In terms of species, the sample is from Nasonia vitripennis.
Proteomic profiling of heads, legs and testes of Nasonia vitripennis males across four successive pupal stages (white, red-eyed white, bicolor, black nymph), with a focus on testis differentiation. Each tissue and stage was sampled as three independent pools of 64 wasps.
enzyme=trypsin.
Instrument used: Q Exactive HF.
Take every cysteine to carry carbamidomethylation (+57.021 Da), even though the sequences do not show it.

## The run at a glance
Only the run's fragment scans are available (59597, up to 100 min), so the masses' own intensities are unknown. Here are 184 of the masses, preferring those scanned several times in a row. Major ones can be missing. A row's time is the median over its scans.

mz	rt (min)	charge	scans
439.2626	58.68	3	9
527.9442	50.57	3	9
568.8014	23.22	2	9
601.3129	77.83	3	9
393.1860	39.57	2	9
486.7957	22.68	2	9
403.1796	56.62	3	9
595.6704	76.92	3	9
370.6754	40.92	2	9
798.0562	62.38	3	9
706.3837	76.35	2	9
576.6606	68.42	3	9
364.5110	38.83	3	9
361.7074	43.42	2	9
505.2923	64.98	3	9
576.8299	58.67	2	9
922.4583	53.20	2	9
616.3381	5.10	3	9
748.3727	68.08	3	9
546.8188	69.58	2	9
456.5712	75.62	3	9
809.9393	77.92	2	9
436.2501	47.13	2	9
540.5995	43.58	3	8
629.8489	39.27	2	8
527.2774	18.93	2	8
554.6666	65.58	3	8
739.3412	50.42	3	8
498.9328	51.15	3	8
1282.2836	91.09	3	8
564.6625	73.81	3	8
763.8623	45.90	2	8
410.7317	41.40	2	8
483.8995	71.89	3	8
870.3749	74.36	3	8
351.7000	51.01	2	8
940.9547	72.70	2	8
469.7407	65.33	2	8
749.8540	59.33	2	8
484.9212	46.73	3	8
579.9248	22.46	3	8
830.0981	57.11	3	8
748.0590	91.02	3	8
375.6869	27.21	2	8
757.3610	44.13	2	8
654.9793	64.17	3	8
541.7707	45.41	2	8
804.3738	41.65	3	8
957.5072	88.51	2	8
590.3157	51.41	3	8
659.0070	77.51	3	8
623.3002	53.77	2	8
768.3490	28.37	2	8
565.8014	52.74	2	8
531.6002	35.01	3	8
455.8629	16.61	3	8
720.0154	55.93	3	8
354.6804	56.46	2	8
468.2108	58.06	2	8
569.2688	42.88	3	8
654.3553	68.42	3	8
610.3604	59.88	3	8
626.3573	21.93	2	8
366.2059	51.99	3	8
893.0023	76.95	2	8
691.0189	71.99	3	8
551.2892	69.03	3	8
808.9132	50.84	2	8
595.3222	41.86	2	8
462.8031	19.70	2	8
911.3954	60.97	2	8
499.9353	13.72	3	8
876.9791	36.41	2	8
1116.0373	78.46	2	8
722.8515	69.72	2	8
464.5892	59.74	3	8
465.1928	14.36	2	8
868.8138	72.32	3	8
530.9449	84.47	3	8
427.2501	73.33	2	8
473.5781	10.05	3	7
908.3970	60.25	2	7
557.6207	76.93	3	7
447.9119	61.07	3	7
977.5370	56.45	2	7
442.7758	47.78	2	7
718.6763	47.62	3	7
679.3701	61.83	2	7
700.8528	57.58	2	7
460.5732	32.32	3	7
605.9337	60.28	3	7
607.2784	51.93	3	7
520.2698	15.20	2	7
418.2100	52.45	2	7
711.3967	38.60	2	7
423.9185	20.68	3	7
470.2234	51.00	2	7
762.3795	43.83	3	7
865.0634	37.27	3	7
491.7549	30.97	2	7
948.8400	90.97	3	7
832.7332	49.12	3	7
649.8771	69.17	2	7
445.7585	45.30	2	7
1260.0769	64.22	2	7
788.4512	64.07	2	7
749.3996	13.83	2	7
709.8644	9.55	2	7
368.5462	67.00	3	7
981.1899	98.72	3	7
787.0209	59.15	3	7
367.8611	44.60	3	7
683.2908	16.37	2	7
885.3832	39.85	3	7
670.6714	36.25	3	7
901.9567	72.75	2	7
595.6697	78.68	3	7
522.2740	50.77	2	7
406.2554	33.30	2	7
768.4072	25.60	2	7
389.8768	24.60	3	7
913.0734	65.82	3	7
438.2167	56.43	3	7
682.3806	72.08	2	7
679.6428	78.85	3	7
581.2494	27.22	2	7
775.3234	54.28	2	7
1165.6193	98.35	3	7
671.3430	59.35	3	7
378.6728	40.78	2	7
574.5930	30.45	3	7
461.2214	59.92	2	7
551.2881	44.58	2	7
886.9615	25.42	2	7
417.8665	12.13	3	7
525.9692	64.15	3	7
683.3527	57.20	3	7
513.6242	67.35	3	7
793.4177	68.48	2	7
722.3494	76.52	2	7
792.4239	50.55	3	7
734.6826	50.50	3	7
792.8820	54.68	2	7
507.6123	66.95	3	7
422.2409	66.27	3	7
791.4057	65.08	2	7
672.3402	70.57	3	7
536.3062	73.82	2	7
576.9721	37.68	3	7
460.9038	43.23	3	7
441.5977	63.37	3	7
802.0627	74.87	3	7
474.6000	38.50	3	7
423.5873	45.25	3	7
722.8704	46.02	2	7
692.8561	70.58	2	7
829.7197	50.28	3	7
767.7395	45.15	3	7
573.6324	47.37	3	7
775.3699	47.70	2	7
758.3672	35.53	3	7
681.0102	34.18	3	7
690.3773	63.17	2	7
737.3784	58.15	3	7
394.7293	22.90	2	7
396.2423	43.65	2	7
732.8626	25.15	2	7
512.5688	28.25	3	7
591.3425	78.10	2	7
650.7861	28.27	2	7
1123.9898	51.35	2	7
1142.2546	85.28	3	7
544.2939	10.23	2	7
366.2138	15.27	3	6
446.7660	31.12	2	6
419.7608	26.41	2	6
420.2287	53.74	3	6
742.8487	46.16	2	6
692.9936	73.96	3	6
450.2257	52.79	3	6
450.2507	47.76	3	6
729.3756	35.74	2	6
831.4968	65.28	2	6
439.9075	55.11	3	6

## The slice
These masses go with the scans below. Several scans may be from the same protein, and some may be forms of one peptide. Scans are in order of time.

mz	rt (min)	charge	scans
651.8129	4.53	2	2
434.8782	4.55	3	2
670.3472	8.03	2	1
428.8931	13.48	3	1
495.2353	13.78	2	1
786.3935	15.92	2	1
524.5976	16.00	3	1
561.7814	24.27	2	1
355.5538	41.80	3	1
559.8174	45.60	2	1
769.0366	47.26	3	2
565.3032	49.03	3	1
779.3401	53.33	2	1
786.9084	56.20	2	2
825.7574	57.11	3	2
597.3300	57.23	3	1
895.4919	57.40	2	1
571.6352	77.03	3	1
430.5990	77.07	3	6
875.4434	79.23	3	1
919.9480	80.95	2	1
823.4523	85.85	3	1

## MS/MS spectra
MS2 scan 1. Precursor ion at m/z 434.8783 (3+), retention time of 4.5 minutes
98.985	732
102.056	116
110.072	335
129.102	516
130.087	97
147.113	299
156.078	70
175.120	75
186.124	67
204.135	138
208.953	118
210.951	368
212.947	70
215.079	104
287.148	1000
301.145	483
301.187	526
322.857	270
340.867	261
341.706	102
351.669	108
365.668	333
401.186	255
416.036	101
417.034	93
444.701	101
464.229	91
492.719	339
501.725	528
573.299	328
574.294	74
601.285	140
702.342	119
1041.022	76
Best hit: GRYSHEASNPGK 0.99
What each peak is:
102.056,Imm-E
110.072,Imm-H
129.102,y1-H2O
130.087,y1-NH3
147.113,y1
186.124,y2-H2O
204.135,y2
301.145,b5++
301.187,y3
365.668,b6++
401.186,b7++
444.701,b8++
464.229,b4
492.719,b9-H2O++
501.725,b9++
573.299,y6
601.285,b5
702.342,y7

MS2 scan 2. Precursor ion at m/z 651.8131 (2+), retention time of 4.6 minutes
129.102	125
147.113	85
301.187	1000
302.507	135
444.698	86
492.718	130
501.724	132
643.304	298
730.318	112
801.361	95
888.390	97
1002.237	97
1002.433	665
The same neutral mass as scan 1, in a different charge state and at about the same time. The peaks in common include scan 1's b8++, b9++, y1 and y3.
Best hit: GRYSHEASNPGK 0.90
What each peak is:
129.102,y1-H2O
147.113,y1
301.187,y3
444.698,b8++
492.718,b9-H2O++
501.724,b9++
643.304,precursor-NH3++
730.318,b6
801.361,b7
888.390,b8
1002.433,b9

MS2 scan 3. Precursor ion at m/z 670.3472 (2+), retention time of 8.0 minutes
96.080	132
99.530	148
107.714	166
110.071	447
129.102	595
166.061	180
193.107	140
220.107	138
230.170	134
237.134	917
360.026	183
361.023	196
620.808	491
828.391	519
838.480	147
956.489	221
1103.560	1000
Best hit: VHFKNTHETAR 0.90
What each peak is:
110.071,Imm-H
237.134,b2
620.808,y10++
828.391,y7
956.489,y8
1103.560,y9

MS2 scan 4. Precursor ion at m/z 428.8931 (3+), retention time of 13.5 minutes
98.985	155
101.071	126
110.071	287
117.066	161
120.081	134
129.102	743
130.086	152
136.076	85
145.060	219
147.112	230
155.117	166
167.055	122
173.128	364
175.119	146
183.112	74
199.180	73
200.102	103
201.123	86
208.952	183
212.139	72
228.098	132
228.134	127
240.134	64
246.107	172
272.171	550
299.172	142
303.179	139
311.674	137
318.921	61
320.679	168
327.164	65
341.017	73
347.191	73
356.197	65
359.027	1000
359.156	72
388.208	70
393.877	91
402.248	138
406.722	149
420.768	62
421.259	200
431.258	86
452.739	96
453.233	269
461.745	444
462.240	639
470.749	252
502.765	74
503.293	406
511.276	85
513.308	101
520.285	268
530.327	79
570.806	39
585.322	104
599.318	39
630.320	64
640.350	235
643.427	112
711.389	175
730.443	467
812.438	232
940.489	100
Best hit: SGTVQTAHTVAGR 0.99
What each peak is:
101.071,Imm-Q
110.071,Imm-H
117.066,a2
145.060,b2
173.128,int. TV-CO
175.119,y1
183.112,int. TV-H2O
201.123,int. TV
228.098,b3-H2O
228.134,int. VQ
246.107,b3
303.179,y3
311.674,y6-H2O++
320.679,y6++
327.164,b4-H2O
347.191,y7-H2O++
356.197,y7++
402.248,y4
406.722,y8++
461.745,y9-H2O++
462.240,y9-NH3++
470.749,y9++
503.293,y5
511.276,y10-H2O++
520.285,y10++
570.806,y11++
599.318,y12++
640.350,y6
711.389,y7
812.438,y8
940.489,y9

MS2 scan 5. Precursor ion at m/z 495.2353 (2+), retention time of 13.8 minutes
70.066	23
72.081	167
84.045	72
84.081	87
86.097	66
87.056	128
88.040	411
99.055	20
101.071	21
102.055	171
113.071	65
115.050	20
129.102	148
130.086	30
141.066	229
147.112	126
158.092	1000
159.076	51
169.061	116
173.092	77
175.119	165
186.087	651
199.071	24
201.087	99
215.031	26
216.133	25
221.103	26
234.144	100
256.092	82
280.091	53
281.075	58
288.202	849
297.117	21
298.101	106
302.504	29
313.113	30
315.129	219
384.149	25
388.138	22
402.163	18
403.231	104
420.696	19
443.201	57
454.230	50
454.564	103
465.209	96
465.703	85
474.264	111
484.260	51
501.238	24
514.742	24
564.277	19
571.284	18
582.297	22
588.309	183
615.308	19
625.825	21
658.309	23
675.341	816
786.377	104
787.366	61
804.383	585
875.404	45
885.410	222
Best hit: NAESNADLR 0.99
What each peak is:
84.045,Imm-E-H2O
86.097,Imm-L/I
87.056,a1
88.040,Imm-D
102.055,Imm-E
158.092,a2
169.061,b2-NH3
173.092,int. AE-CO
175.119,y1
186.087,b2
201.087,int. AE
288.202,y2
297.117,b3-H2O
298.101,b3-NH3
315.129,b3
384.149,b4-H2O
402.163,b4
403.231,y3
474.264,y4
571.284,y5-NH3
588.309,y5
658.309,y6-NH3
675.341,y6
786.377,y7-H2O
804.383,y7

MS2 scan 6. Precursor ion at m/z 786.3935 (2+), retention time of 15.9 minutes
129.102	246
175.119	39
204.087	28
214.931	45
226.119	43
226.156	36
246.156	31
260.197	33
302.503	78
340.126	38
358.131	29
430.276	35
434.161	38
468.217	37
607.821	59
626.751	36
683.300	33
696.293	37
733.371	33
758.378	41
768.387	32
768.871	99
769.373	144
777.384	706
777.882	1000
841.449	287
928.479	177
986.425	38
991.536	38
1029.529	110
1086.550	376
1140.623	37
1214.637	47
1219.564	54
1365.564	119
Best hit: QNDKGTSPQGEALAR 0.99
What each peak is:
175.119,y1
226.119,int. PQ
246.156,y2
340.126,b3-H2O
358.131,b3
430.276,y4
468.217,b4-H2O
607.821,y12++
777.384,precursor-H2O++
777.882,precursor-NH3++
841.449,y8
928.479,y9
1029.529,y10
1086.550,y11
1214.637,y12

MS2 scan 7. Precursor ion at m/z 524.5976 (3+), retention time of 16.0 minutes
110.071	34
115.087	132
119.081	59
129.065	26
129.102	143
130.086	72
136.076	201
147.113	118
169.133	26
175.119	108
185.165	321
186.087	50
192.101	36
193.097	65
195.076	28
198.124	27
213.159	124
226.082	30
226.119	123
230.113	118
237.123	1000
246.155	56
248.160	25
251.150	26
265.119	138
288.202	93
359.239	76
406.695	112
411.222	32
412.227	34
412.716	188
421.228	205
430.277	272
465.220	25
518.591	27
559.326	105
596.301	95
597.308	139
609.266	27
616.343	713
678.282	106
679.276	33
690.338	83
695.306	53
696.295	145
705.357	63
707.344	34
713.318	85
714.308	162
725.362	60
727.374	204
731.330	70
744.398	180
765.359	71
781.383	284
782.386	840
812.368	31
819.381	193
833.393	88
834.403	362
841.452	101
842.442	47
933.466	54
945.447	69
The same neutral mass as scan 6, in a different charge state and at about the same time. Recurring here: scan 6's y1, y2, y4 and y8.
Best hit: QNDKGTSPQGEALAR 0.99
What each peak is:
175.119,y1
226.082,b2-NH3
246.155,y2
359.239,y3
412.227,y8-H2O++
412.716,y8-NH3++
421.228,y8++
430.277,y4
518.591,precursor-H2O+++
596.301,int. PQGEAL
616.343,y6
690.338,b14-H2O++
713.318,b7-H2O
714.308,b7-NH3
727.374,y7-NH3
731.330,b7
744.398,y7
841.452,y8

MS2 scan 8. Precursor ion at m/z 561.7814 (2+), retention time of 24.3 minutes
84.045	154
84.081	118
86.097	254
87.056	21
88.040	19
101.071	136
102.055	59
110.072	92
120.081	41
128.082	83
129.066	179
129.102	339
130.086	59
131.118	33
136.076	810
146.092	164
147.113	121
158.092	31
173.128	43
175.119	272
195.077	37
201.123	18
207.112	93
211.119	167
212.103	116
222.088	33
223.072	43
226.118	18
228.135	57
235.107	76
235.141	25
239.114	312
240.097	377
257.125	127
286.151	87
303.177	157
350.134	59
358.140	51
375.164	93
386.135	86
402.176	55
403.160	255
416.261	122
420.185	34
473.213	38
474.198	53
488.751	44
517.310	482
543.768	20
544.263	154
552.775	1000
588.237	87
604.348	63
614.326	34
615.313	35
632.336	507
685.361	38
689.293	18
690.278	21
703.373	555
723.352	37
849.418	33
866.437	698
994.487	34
Best hit: QQYADTIQR 0.99
What each peak is:
84.045,Imm-Q-NH3
86.097,Imm-L/I
88.040,Imm-D
101.071,a1
136.076,Imm-Y
158.092,y1-NH3
175.119,y1
207.112,int. YA-CO
235.107,int. YA
239.114,b2-H2O
240.097,b2-NH3
257.125,b2
286.151,y2-NH3
303.177,y2
350.134,int. YAD
402.176,b3-H2O
403.160,b3-NH3
416.261,y3
420.185,b3
473.213,b4-H2O
474.198,b4-NH3
517.310,y4
552.775,precursor-H2O++
588.237,b5-H2O
614.326,y5-H2O
615.313,y5-NH3
632.336,y5
685.361,y6-H2O
689.293,b6-H2O
690.278,b6-NH3
703.373,y6
849.418,y7-NH3
866.437,y7
994.487,y8

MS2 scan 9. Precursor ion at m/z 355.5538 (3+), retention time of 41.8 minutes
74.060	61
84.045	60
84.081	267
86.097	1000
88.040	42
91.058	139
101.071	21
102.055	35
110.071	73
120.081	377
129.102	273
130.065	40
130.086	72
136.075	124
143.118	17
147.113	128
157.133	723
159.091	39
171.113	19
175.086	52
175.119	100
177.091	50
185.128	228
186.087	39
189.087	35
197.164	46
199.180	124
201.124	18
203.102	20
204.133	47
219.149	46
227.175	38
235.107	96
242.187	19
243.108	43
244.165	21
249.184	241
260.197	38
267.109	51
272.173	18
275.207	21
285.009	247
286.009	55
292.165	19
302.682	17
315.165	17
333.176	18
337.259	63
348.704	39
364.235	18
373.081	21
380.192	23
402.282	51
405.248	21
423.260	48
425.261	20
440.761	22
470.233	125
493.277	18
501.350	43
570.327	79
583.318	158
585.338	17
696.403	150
Best hit: AIALIIHEGK 0.99
What each peak is:
74.060,y1++
84.045,Imm-E-H2O
84.081,Imm-K-NH3
86.097,Imm-L/I
102.055,Imm-E
110.071,Imm-H
129.102,y1-H2O
130.086,y1-NH3
147.113,y1
157.133,a2
185.128,b2
199.180,int. LI-CO
204.133,y2
227.175,int. LI
267.109,int. HE
292.165,y5++
315.165,y3-H2O
333.176,y3
348.704,y6++
364.235,int. IIH
380.192,int. IHE
405.248,y7++
440.761,y8++
470.233,y4
493.277,int. IIHE
583.318,y5
696.403,y6

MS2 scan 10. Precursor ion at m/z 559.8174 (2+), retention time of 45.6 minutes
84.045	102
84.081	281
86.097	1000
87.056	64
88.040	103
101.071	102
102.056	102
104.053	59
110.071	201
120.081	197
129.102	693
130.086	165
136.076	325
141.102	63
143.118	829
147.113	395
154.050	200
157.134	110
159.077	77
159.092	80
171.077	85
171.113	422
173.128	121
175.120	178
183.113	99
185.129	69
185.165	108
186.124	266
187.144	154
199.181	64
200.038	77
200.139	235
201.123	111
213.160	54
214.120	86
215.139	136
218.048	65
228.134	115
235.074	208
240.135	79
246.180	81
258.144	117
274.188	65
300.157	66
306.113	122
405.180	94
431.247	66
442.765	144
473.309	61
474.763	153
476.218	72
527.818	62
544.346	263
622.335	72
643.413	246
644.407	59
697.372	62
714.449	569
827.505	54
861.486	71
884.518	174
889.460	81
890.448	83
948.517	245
Best hit: AVSM[+15.9949]AVANLVK 0.99
What each peak is:
84.081,Imm-K-NH3
86.097,Imm-L/I
87.056,Imm-N
104.053,Imm-M
129.102,y1-H2O
130.086,y1-NH3
143.118,a2
147.113,y1
171.113,b2
185.165,int. LV-CO
200.139,int. NL-CO
213.160,int. LV
228.134,int. NL
235.074,int. SM[+15.9949]
240.135,b3-H2O
246.180,y2
258.144,b3
306.113,int. SM[+15.9949]A
405.180,b4
431.247,y8++
442.765,y9-CH4SO++
473.309,y4
474.763,y9++
476.218,b5
527.818,precursor-CH4SO++
544.346,y5
643.413,y6
714.449,y7
861.486,y8
884.518,y9-CH4SO
948.517,y9

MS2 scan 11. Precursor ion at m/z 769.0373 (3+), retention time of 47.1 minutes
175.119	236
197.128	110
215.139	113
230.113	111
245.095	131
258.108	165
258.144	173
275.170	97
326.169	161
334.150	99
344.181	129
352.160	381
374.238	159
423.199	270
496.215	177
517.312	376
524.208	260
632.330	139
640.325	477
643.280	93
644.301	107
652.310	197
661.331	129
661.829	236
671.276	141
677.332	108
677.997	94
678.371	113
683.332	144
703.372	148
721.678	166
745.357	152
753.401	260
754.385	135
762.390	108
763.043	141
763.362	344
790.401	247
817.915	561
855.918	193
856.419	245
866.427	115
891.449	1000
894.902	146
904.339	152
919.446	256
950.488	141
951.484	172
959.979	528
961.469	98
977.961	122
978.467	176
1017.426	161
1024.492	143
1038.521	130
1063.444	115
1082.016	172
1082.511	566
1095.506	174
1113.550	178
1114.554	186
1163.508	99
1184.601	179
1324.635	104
Against scan 8, this peptide measures about 1182.54 Da heavier. Shared peaks include scan 8's y1, y4, y5, y6 and y7.
Best hit: AADEHFENLRQQYADTIQR 0.99
What each peak is:
175.119,y1
230.113,a3
258.108,b3
496.215,a5
517.312,y4
524.208,b5
632.330,y5
643.280,a6
671.276,b6
683.332,y16+++
703.372,y6
721.678,y17+++
745.357,y18+++
753.401,y12++
763.043,precursor-H2O+++
763.362,precursor-NH3+++
817.915,y13++
866.427,y7
891.449,y14++
894.902,b15++
959.979,y15++
1024.492,y16++
1082.016,y17++
Probably co-isolated: ITEIYEGTSEIQR [z=2] - b2 215.139, b3 344.181, y7 790.401, y8 919.446, y9 1082.511, y11 1324.635

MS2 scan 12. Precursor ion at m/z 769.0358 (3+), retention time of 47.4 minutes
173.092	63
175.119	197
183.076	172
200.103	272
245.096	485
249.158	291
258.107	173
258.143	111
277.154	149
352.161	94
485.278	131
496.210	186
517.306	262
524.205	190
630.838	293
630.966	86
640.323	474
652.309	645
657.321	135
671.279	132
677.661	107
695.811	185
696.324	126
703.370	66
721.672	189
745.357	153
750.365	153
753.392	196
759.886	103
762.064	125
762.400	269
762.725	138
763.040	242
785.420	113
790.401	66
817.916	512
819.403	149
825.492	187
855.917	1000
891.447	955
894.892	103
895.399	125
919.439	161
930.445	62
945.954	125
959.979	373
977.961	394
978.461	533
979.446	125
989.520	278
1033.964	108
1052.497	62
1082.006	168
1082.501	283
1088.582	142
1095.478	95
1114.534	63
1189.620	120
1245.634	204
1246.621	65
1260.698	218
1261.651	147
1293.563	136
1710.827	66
Same precursor as scan 11 and at about the same time. Shared peaks include scan 11's y6, y12++, y13++, y14++, y15++, y17++, y17+++ and y18+++.
Best hit: AADEHFENLRQQYADTIQR 0.99
What each peak is:
175.119,y1
258.107,b3
496.210,a5
517.306,y4
524.205,b5
630.838,y10-H2O++
671.279,b6
703.370,y6
721.672,y17+++
745.357,y18+++
753.392,y12++
763.040,precursor-H2O+++
817.916,y13++
891.447,y14++
894.892,b15++
895.399,b15++ iso1
959.979,y15++
1082.006,y17++
1082.501,y17++ iso1
1261.651,y10-NH3

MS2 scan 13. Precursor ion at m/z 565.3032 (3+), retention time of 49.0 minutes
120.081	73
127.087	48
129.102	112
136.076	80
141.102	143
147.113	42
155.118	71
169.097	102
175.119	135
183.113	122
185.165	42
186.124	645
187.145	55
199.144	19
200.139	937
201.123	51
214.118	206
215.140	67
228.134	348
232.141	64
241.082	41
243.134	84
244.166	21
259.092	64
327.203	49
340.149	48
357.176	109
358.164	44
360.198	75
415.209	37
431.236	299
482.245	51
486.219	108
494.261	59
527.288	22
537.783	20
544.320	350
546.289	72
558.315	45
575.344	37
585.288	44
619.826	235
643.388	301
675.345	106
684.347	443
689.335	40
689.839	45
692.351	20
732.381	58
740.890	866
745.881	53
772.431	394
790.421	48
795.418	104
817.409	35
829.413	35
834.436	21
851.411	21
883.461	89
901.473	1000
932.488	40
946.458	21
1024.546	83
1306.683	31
Best hit: NVIEFKECVPFRR 0.90
What each peak is:
120.081,Imm-F
175.119,y1
186.124,a2
214.118,b2
327.203,b3
482.245,y7++
494.261,y11+++
527.288,y12+++
537.783,y8-NH3++
546.289,y8++
558.315,y4-NH3
575.344,y4
619.826,y9++
675.345,y10-H2O++
684.347,y10++
732.381,y11-NH3++
740.890,y11++
790.421,y12++
817.409,y6-NH3
834.436,y6
946.458,y7-NH3
Probably co-isolated: NIEEVIAQGR [z=2] - b2 228.134, y2 232.141, b3 357.176, y3 360.198, y4 431.236, b4 486.219, y5 544.320, b5 585.288, y6 643.388, y7 772.431, y8 901.473

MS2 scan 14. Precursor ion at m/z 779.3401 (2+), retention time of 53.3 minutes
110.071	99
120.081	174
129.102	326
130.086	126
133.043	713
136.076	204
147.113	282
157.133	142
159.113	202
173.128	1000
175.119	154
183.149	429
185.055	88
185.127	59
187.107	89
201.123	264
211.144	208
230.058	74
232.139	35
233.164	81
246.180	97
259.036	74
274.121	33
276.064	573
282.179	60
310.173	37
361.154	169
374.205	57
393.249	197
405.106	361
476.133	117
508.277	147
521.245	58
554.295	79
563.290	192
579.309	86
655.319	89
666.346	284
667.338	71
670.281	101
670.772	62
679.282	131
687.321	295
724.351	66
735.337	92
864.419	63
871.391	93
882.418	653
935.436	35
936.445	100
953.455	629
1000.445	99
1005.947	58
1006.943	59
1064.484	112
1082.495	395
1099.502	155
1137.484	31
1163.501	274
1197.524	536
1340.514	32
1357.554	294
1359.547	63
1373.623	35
Best hit: SLCDEATDSADFVK 0.99
What each peak is:
120.081,Imm-F
129.102,y1-H2O
130.086,y1-NH3
133.043,Imm-C(cam)
147.113,y1
173.128,a2
201.123,b2
246.180,y2
274.121,int. LC
276.064,int. CD
361.154,b3
393.249,y3
405.106,int. CDE
508.277,y4
579.309,y5
666.346,y6
670.281,y12-H2O++
670.772,y12-NH3++
679.282,y12++
882.418,y8
935.436,y9-H2O
953.455,y9
1064.484,y10-H2O
1082.495,y10
1197.524,y11
1340.514,y12-NH3
1357.554,y12

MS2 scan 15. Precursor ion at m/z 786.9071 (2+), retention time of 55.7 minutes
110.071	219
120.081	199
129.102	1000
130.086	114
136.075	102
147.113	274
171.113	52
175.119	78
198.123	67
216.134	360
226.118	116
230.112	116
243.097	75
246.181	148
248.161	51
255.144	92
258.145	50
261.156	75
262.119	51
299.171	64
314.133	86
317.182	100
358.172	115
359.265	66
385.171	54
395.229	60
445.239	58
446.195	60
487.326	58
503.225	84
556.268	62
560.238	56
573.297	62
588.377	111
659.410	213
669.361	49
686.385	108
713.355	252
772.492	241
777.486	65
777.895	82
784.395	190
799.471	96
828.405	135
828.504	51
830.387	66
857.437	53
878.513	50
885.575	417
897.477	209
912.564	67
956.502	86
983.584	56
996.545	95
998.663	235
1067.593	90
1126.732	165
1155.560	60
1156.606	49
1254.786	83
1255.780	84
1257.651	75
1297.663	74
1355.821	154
Best hit: QFTEAVLAPEGTPGR 0.99
What each peak is:
120.081,Imm-F
175.119,y1
560.238,b5-NH3
713.355,y7
777.895,precursor-H2O++
784.395,y8
897.477,y9
996.545,y10
1067.593,y11
1297.663,y13
Probably co-isolated: SKTQQILLATQLVK [z=2] - y1 147.113, b2 216.134, y2 246.181, b3 317.182, y3 359.265, b4 445.239, y4 487.326, b5 573.297, y6 659.410, b6 686.385, y7 772.492, b7 799.471, y8 885.575, b9 983.584, y9 998.663, y12 1355.821

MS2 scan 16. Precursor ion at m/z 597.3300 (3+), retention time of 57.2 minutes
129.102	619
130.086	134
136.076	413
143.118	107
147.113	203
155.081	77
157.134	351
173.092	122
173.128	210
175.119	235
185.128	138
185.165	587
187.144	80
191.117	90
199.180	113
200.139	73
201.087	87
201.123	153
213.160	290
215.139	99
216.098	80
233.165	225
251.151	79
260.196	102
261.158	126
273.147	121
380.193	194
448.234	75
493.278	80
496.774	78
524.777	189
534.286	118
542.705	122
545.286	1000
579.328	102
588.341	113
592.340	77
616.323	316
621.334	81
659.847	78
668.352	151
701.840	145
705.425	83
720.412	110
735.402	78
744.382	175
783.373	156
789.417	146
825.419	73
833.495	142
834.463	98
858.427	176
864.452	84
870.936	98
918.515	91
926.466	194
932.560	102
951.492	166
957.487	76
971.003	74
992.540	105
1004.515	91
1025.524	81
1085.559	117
Best hit: LVIEHIQVNQAPCLR 0.99
What each peak is:
175.119,y1
185.165,a2
213.160,b2
273.147,y4++
380.193,int. IEH
448.234,y3
493.278,int. IEHI
545.286,y4
592.340,b5
616.323,y5
668.352,y11++
705.425,b6
744.382,y6
789.417,y13++
833.495,b7
858.427,y7
932.560,b8
957.487,y8
1085.559,y9

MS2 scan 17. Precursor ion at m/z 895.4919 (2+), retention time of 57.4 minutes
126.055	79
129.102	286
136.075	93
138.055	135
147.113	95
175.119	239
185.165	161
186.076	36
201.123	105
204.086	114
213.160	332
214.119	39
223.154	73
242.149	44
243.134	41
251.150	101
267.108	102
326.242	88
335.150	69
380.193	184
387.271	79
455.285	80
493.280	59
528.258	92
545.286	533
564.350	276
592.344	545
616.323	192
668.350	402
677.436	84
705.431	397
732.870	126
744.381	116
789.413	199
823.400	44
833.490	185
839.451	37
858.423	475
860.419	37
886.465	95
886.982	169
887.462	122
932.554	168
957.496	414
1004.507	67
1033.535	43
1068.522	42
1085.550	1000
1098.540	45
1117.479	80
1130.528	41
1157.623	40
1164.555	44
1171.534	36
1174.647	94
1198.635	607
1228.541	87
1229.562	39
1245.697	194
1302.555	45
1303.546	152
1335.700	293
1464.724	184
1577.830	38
The same neutral mass as scan 16, in a different charge state and at about the same time. Recurring here: that scan's y4, y5, y6, y7, y8, y9, y11++ and y13++.
Best hit: LVIEHIQVNQAPCLR 0.99
What each peak is:
175.119,y1
185.165,a2
213.160,b2
214.119,int. VN
223.154,int. HI-CO
242.149,int. IQ
243.134,int. IE
251.150,int. HI
267.108,int. EH
326.242,b3
380.193,int. IEH
455.285,b4
493.280,int. IEHI
528.258,y4-NH3
545.286,y4
564.350,a5
592.344,b5
616.323,y5
668.350,y11++
677.436,a6
705.431,b6
732.870,y12++
744.381,y6
789.413,y13++
833.490,b7
858.423,y7
886.982,precursor-NH3++
932.554,b8
957.496,y8
1068.522,y9-NH3
1085.550,y9
1157.623,b10-NH3
1174.647,b10
1198.635,y10
1245.697,b11
1335.700,y11
1464.724,y12
1577.830,y13

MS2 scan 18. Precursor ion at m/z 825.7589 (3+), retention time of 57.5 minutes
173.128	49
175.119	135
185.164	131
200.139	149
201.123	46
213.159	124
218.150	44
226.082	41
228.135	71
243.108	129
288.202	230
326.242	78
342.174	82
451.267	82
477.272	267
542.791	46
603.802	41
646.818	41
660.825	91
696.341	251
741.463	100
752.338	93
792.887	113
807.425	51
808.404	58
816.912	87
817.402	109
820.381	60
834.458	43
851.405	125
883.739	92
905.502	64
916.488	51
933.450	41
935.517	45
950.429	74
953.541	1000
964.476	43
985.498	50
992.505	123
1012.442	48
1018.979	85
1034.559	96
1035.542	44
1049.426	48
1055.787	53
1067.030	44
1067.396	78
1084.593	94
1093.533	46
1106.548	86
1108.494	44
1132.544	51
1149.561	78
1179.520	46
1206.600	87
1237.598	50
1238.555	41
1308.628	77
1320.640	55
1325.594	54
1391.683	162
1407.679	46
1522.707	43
Best hit: LVILHEEAEDGNAMPDLERPVK 0.99
What each peak is:
185.164,a2
213.159,b2
243.108,int. GNA
326.242,b3
477.272,y8++
542.791,y9++
603.802,b11++
660.825,b12++
696.341,b13++
741.463,y6
834.458,b7
905.502,b8
935.517,y8-H2O
950.429,y17++
953.541,y8
1018.979,y18++
1034.559,b9
1067.030,b19++
1084.593,y9
1106.548,b20-H2O++
1149.561,b10
1206.600,b11
1320.640,b12
1391.683,b13
1522.707,b14

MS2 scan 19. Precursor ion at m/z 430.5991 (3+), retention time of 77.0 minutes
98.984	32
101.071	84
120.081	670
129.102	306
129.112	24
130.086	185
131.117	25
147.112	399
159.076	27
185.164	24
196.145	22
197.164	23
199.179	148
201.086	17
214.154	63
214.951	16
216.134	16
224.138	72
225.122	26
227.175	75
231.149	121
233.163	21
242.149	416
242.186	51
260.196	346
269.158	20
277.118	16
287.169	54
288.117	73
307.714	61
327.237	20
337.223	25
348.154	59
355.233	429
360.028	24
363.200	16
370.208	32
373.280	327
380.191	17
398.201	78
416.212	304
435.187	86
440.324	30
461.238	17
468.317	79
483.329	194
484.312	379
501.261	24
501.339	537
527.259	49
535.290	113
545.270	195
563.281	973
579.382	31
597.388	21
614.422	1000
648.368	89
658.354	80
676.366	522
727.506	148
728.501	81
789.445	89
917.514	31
Best hit: KSAEFLLQLLK 0.99
What each peak is:
101.071,Imm-Q
120.081,Imm-F
129.102,y1-H2O
130.086,y1-NH3
147.112,y1
159.076,int. SA
199.179,int. LL-CO
201.086,int. AE
214.154,int. LQ-CO
216.134,b2
227.175,int. LL
242.149,int. LQ
242.186,y2-H2O
260.196,y2
269.158,b3-H2O
277.118,int. EF
287.169,b3
288.117,int. SAE
307.714,y5++
348.154,int. AEF
355.233,int. LLQ
373.280,y3
398.201,b4-H2O
416.212,b4
435.187,int. SAEF
461.238,int. AEFL
468.317,int. LLQL
483.329,y4-H2O
484.312,y4-NH3
501.339,y4
535.290,a5
545.270,b5-H2O
563.281,b5
614.422,y5
648.368,a6
658.354,b6-H2O
676.366,b6
727.506,y6
789.445,b7
917.514,b8

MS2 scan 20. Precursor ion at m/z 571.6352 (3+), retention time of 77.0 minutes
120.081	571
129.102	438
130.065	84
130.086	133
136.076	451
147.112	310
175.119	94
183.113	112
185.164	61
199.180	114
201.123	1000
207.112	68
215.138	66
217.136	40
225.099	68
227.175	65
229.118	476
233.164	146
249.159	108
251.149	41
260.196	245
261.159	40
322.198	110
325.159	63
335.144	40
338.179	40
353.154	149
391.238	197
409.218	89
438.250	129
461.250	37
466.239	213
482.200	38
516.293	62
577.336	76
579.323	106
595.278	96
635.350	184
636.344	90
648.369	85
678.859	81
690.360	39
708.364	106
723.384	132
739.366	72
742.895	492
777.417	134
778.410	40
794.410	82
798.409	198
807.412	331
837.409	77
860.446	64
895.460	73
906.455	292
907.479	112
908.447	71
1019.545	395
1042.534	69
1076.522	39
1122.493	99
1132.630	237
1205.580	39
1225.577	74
Best hit: VEGASHLLEEASVMLK 0.99
What each peak is:
129.102,y1-H2O
130.086,y1-NH3
147.112,y1
199.180,int. LL-CO
201.123,a2
225.099,int. SH
227.175,int. LL
229.118,b2
251.149,int. HL
260.196,y2
338.179,int. SHL
353.154,int. GASH
391.238,y3
409.218,int. ASHL
577.336,y5
635.350,y11++
648.369,y6
678.859,y12++
742.895,y14++
777.417,y7
798.409,y15-H2O++
807.412,y15++
906.455,y8
1019.545,y9
1132.630,y10
1205.580,b12-H2O

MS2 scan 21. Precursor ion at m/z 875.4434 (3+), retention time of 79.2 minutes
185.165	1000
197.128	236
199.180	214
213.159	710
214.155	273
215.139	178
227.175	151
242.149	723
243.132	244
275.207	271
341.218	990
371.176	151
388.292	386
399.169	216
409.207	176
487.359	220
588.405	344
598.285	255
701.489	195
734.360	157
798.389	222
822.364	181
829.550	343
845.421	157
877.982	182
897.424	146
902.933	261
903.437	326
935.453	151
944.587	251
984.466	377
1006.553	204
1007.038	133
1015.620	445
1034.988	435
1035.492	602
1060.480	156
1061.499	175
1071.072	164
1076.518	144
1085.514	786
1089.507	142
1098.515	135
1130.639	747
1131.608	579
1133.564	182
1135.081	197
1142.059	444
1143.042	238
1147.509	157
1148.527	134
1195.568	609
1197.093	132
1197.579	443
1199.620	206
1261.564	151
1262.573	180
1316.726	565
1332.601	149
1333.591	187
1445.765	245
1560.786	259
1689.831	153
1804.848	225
Best hit: VLQLTTYDEDEWDADQLTVLKK via the M+1 peak 0.99
What each peak is:
185.165,a2
197.128,int. LT-H2O
213.159,b2
214.155,int. LQ-CO
215.139,int. LT
242.149,int. LQ
275.207,y2
341.218,b3
388.292,y3
487.359,y4
588.405,y5
701.489,y6
829.550,y7
845.421,y14++
902.933,y15++
903.437,y15++ iso1
944.587,y8
984.466,y16++
1015.620,y9
1034.988,y17++
1035.492,y17++ iso1
1076.518,y18-H2O++
1085.514,y18++
1130.639,y10
1142.059,y19++
1197.579,y20-NH3++
1316.726,y11
1445.765,y12
1560.786,y13
1689.831,y14
1804.848,y15

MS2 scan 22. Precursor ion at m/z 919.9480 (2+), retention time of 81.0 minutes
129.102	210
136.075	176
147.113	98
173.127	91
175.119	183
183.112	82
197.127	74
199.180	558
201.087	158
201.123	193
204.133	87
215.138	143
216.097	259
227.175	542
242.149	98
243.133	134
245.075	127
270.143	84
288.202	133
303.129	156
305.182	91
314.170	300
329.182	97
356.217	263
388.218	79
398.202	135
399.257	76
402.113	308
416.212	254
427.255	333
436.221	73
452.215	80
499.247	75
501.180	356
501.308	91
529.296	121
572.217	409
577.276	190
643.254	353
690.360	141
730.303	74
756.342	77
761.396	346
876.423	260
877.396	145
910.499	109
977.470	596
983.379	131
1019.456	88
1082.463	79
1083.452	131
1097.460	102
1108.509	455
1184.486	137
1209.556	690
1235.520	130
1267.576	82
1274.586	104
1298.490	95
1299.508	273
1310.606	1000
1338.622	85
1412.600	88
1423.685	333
Best hit: LSSQLTTMTDALCELR 0.90
What each peak is:
173.127,a2
175.119,y1
183.112,b2-H2O
197.127,int. LT-H2O
201.123,b2
215.138,int. LT
216.097,int. SQ
242.149,int. QL
243.133,int. EL
270.143,b3-H2O
288.202,y2
303.129,int. SSQ
329.182,int. SQL
388.218,a4
398.202,b4-H2O
416.212,b4
529.296,b5
577.276,y4
690.360,y5
761.396,y6
876.423,y7
977.470,y8
1108.509,y9
1209.556,y10
1310.606,y11
1423.685,y12

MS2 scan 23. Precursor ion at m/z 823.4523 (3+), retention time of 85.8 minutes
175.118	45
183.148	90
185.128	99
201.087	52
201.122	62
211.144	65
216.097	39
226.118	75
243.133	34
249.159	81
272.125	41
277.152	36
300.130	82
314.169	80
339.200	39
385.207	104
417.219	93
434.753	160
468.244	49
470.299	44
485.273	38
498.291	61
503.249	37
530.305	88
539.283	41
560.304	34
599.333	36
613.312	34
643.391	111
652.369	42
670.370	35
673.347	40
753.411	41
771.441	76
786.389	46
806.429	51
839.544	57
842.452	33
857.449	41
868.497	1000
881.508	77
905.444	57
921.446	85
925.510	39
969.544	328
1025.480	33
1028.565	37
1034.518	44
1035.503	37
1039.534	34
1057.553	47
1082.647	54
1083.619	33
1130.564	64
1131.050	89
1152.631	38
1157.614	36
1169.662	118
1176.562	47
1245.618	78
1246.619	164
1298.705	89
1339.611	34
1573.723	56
Best hit: LAEALTATASQLESLTPQLINAGR 0.99
What each peak is:
175.118,y1
185.128,b2
201.087,int. AE
201.122,int. SL
216.097,int. SQ
226.118,int. PQ
243.133,int. LE
272.125,int. AEA
314.169,b3
339.200,int. PQL
385.207,b4
417.219,y4
434.753,y8++
470.299,a5
485.273,y9++
498.291,b5
530.305,y5
599.333,b6
643.391,y6
652.369,b7-H2O
670.370,b7
753.411,b8-H2O
771.441,y7
842.452,b9
868.497,y8
969.544,y9
1039.534,b11-H2O
1057.553,b11
1152.631,b12-H2O
1169.662,y11
1298.705,y12

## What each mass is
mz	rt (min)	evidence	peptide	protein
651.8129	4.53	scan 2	GRYSHEASNPGK	Large ribosomal subunit protein uL22 (A0A7M7HJN3)
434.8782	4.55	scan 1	GRYSHEASNPGK	Large ribosomal subunit protein uL22 (A0A7M7HJN3)
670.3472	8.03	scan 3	VHFKNTHETAR	Large ribosomal subunit protein uL22 (A0A7M7HJN3)
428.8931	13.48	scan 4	SGTVQTAHTVAGR	Vinculin (A0A7M7QK95)
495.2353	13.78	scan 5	NAESNADLR	Large ribosomal subunit protein uL22 (A0A7M7HJN3)
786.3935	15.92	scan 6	QNDKGTSPQGEALAR	Vinculin (A0A7M7QK95)
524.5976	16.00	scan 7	QNDKGTSPQGEALAR	Vinculin (A0A7M7QK95)
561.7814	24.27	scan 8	QQYADTIQR	Vinculin (A0A7M7QK95)
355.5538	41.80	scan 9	AIALIIHEGK	Vinculin (A0A7M7QK95)
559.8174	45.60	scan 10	AVSM[+15.9949]AVANLVK	Vinculin (A0A7M7QK95)
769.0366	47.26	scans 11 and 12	AADEHFENLRQQYADTIQR	Vinculin (A0A7M7QK95)
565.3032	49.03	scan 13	NVIEFKECVPFRR	Large ribosomal subunit protein uL22 (A0A7M7HJN3)
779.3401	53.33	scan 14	SLCDEATDSADFVK	Vinculin (A0A7M7QK95)
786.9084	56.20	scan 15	QFTEAVLAPEGTPGR	Vinculin (A0A7M7QK95)
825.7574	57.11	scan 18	LVILHEEAEDGNAMPDLERPVK	Vinculin (A0A7M7QK95)
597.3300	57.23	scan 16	LVIEHIQVNQAPCLR	Large ribosomal subunit protein uL22 (A0A7M7HJN3)
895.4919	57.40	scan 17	LVIEHIQVNQAPCLR	Large ribosomal subunit protein uL22 (A0A7M7HJN3)
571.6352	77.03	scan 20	VEGASHLLEEASVMLK	Vinculin (A0A7M7QK95)
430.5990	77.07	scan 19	KSAEFLLQLLK	Large ribosomal subunit protein uL22 (A0A7M7HJN3)
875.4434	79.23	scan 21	VLQLTTYDEDEWDADQLTVLKK via the M+1 peak	Vinculin (A0A7M7QK95)
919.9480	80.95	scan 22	LSSQLTTMTDALCELR	Vinculin (A0A7M7QK95)
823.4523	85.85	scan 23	LAEALTATASQLESLTPQLINAGR	Vinculin (A0A7M7QK95)

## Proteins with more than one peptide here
- Scans 1, 2, 3, 5, 13, 16, 17 and 19: 6 peptides of Large ribosomal subunit protein uL22 (100118206, A0A7M7HJN3). These scans cover residues 2-13, 24-34, 50-62, 86-105 and 112-126 of its 185 residues.
- Scans 4, 6, 7, 8, 9, 10, 11, 12, 14, 15, 18, 20, 21, 22 and 23: 13 peptides of Vinculin (A0A7M7QK95). These scans cover residues 23-55, 80-95, 266-287, 344-374, 397-409, 431-440, 528-542, 578-601, 611-629 and 632-645 of its 1027 residues.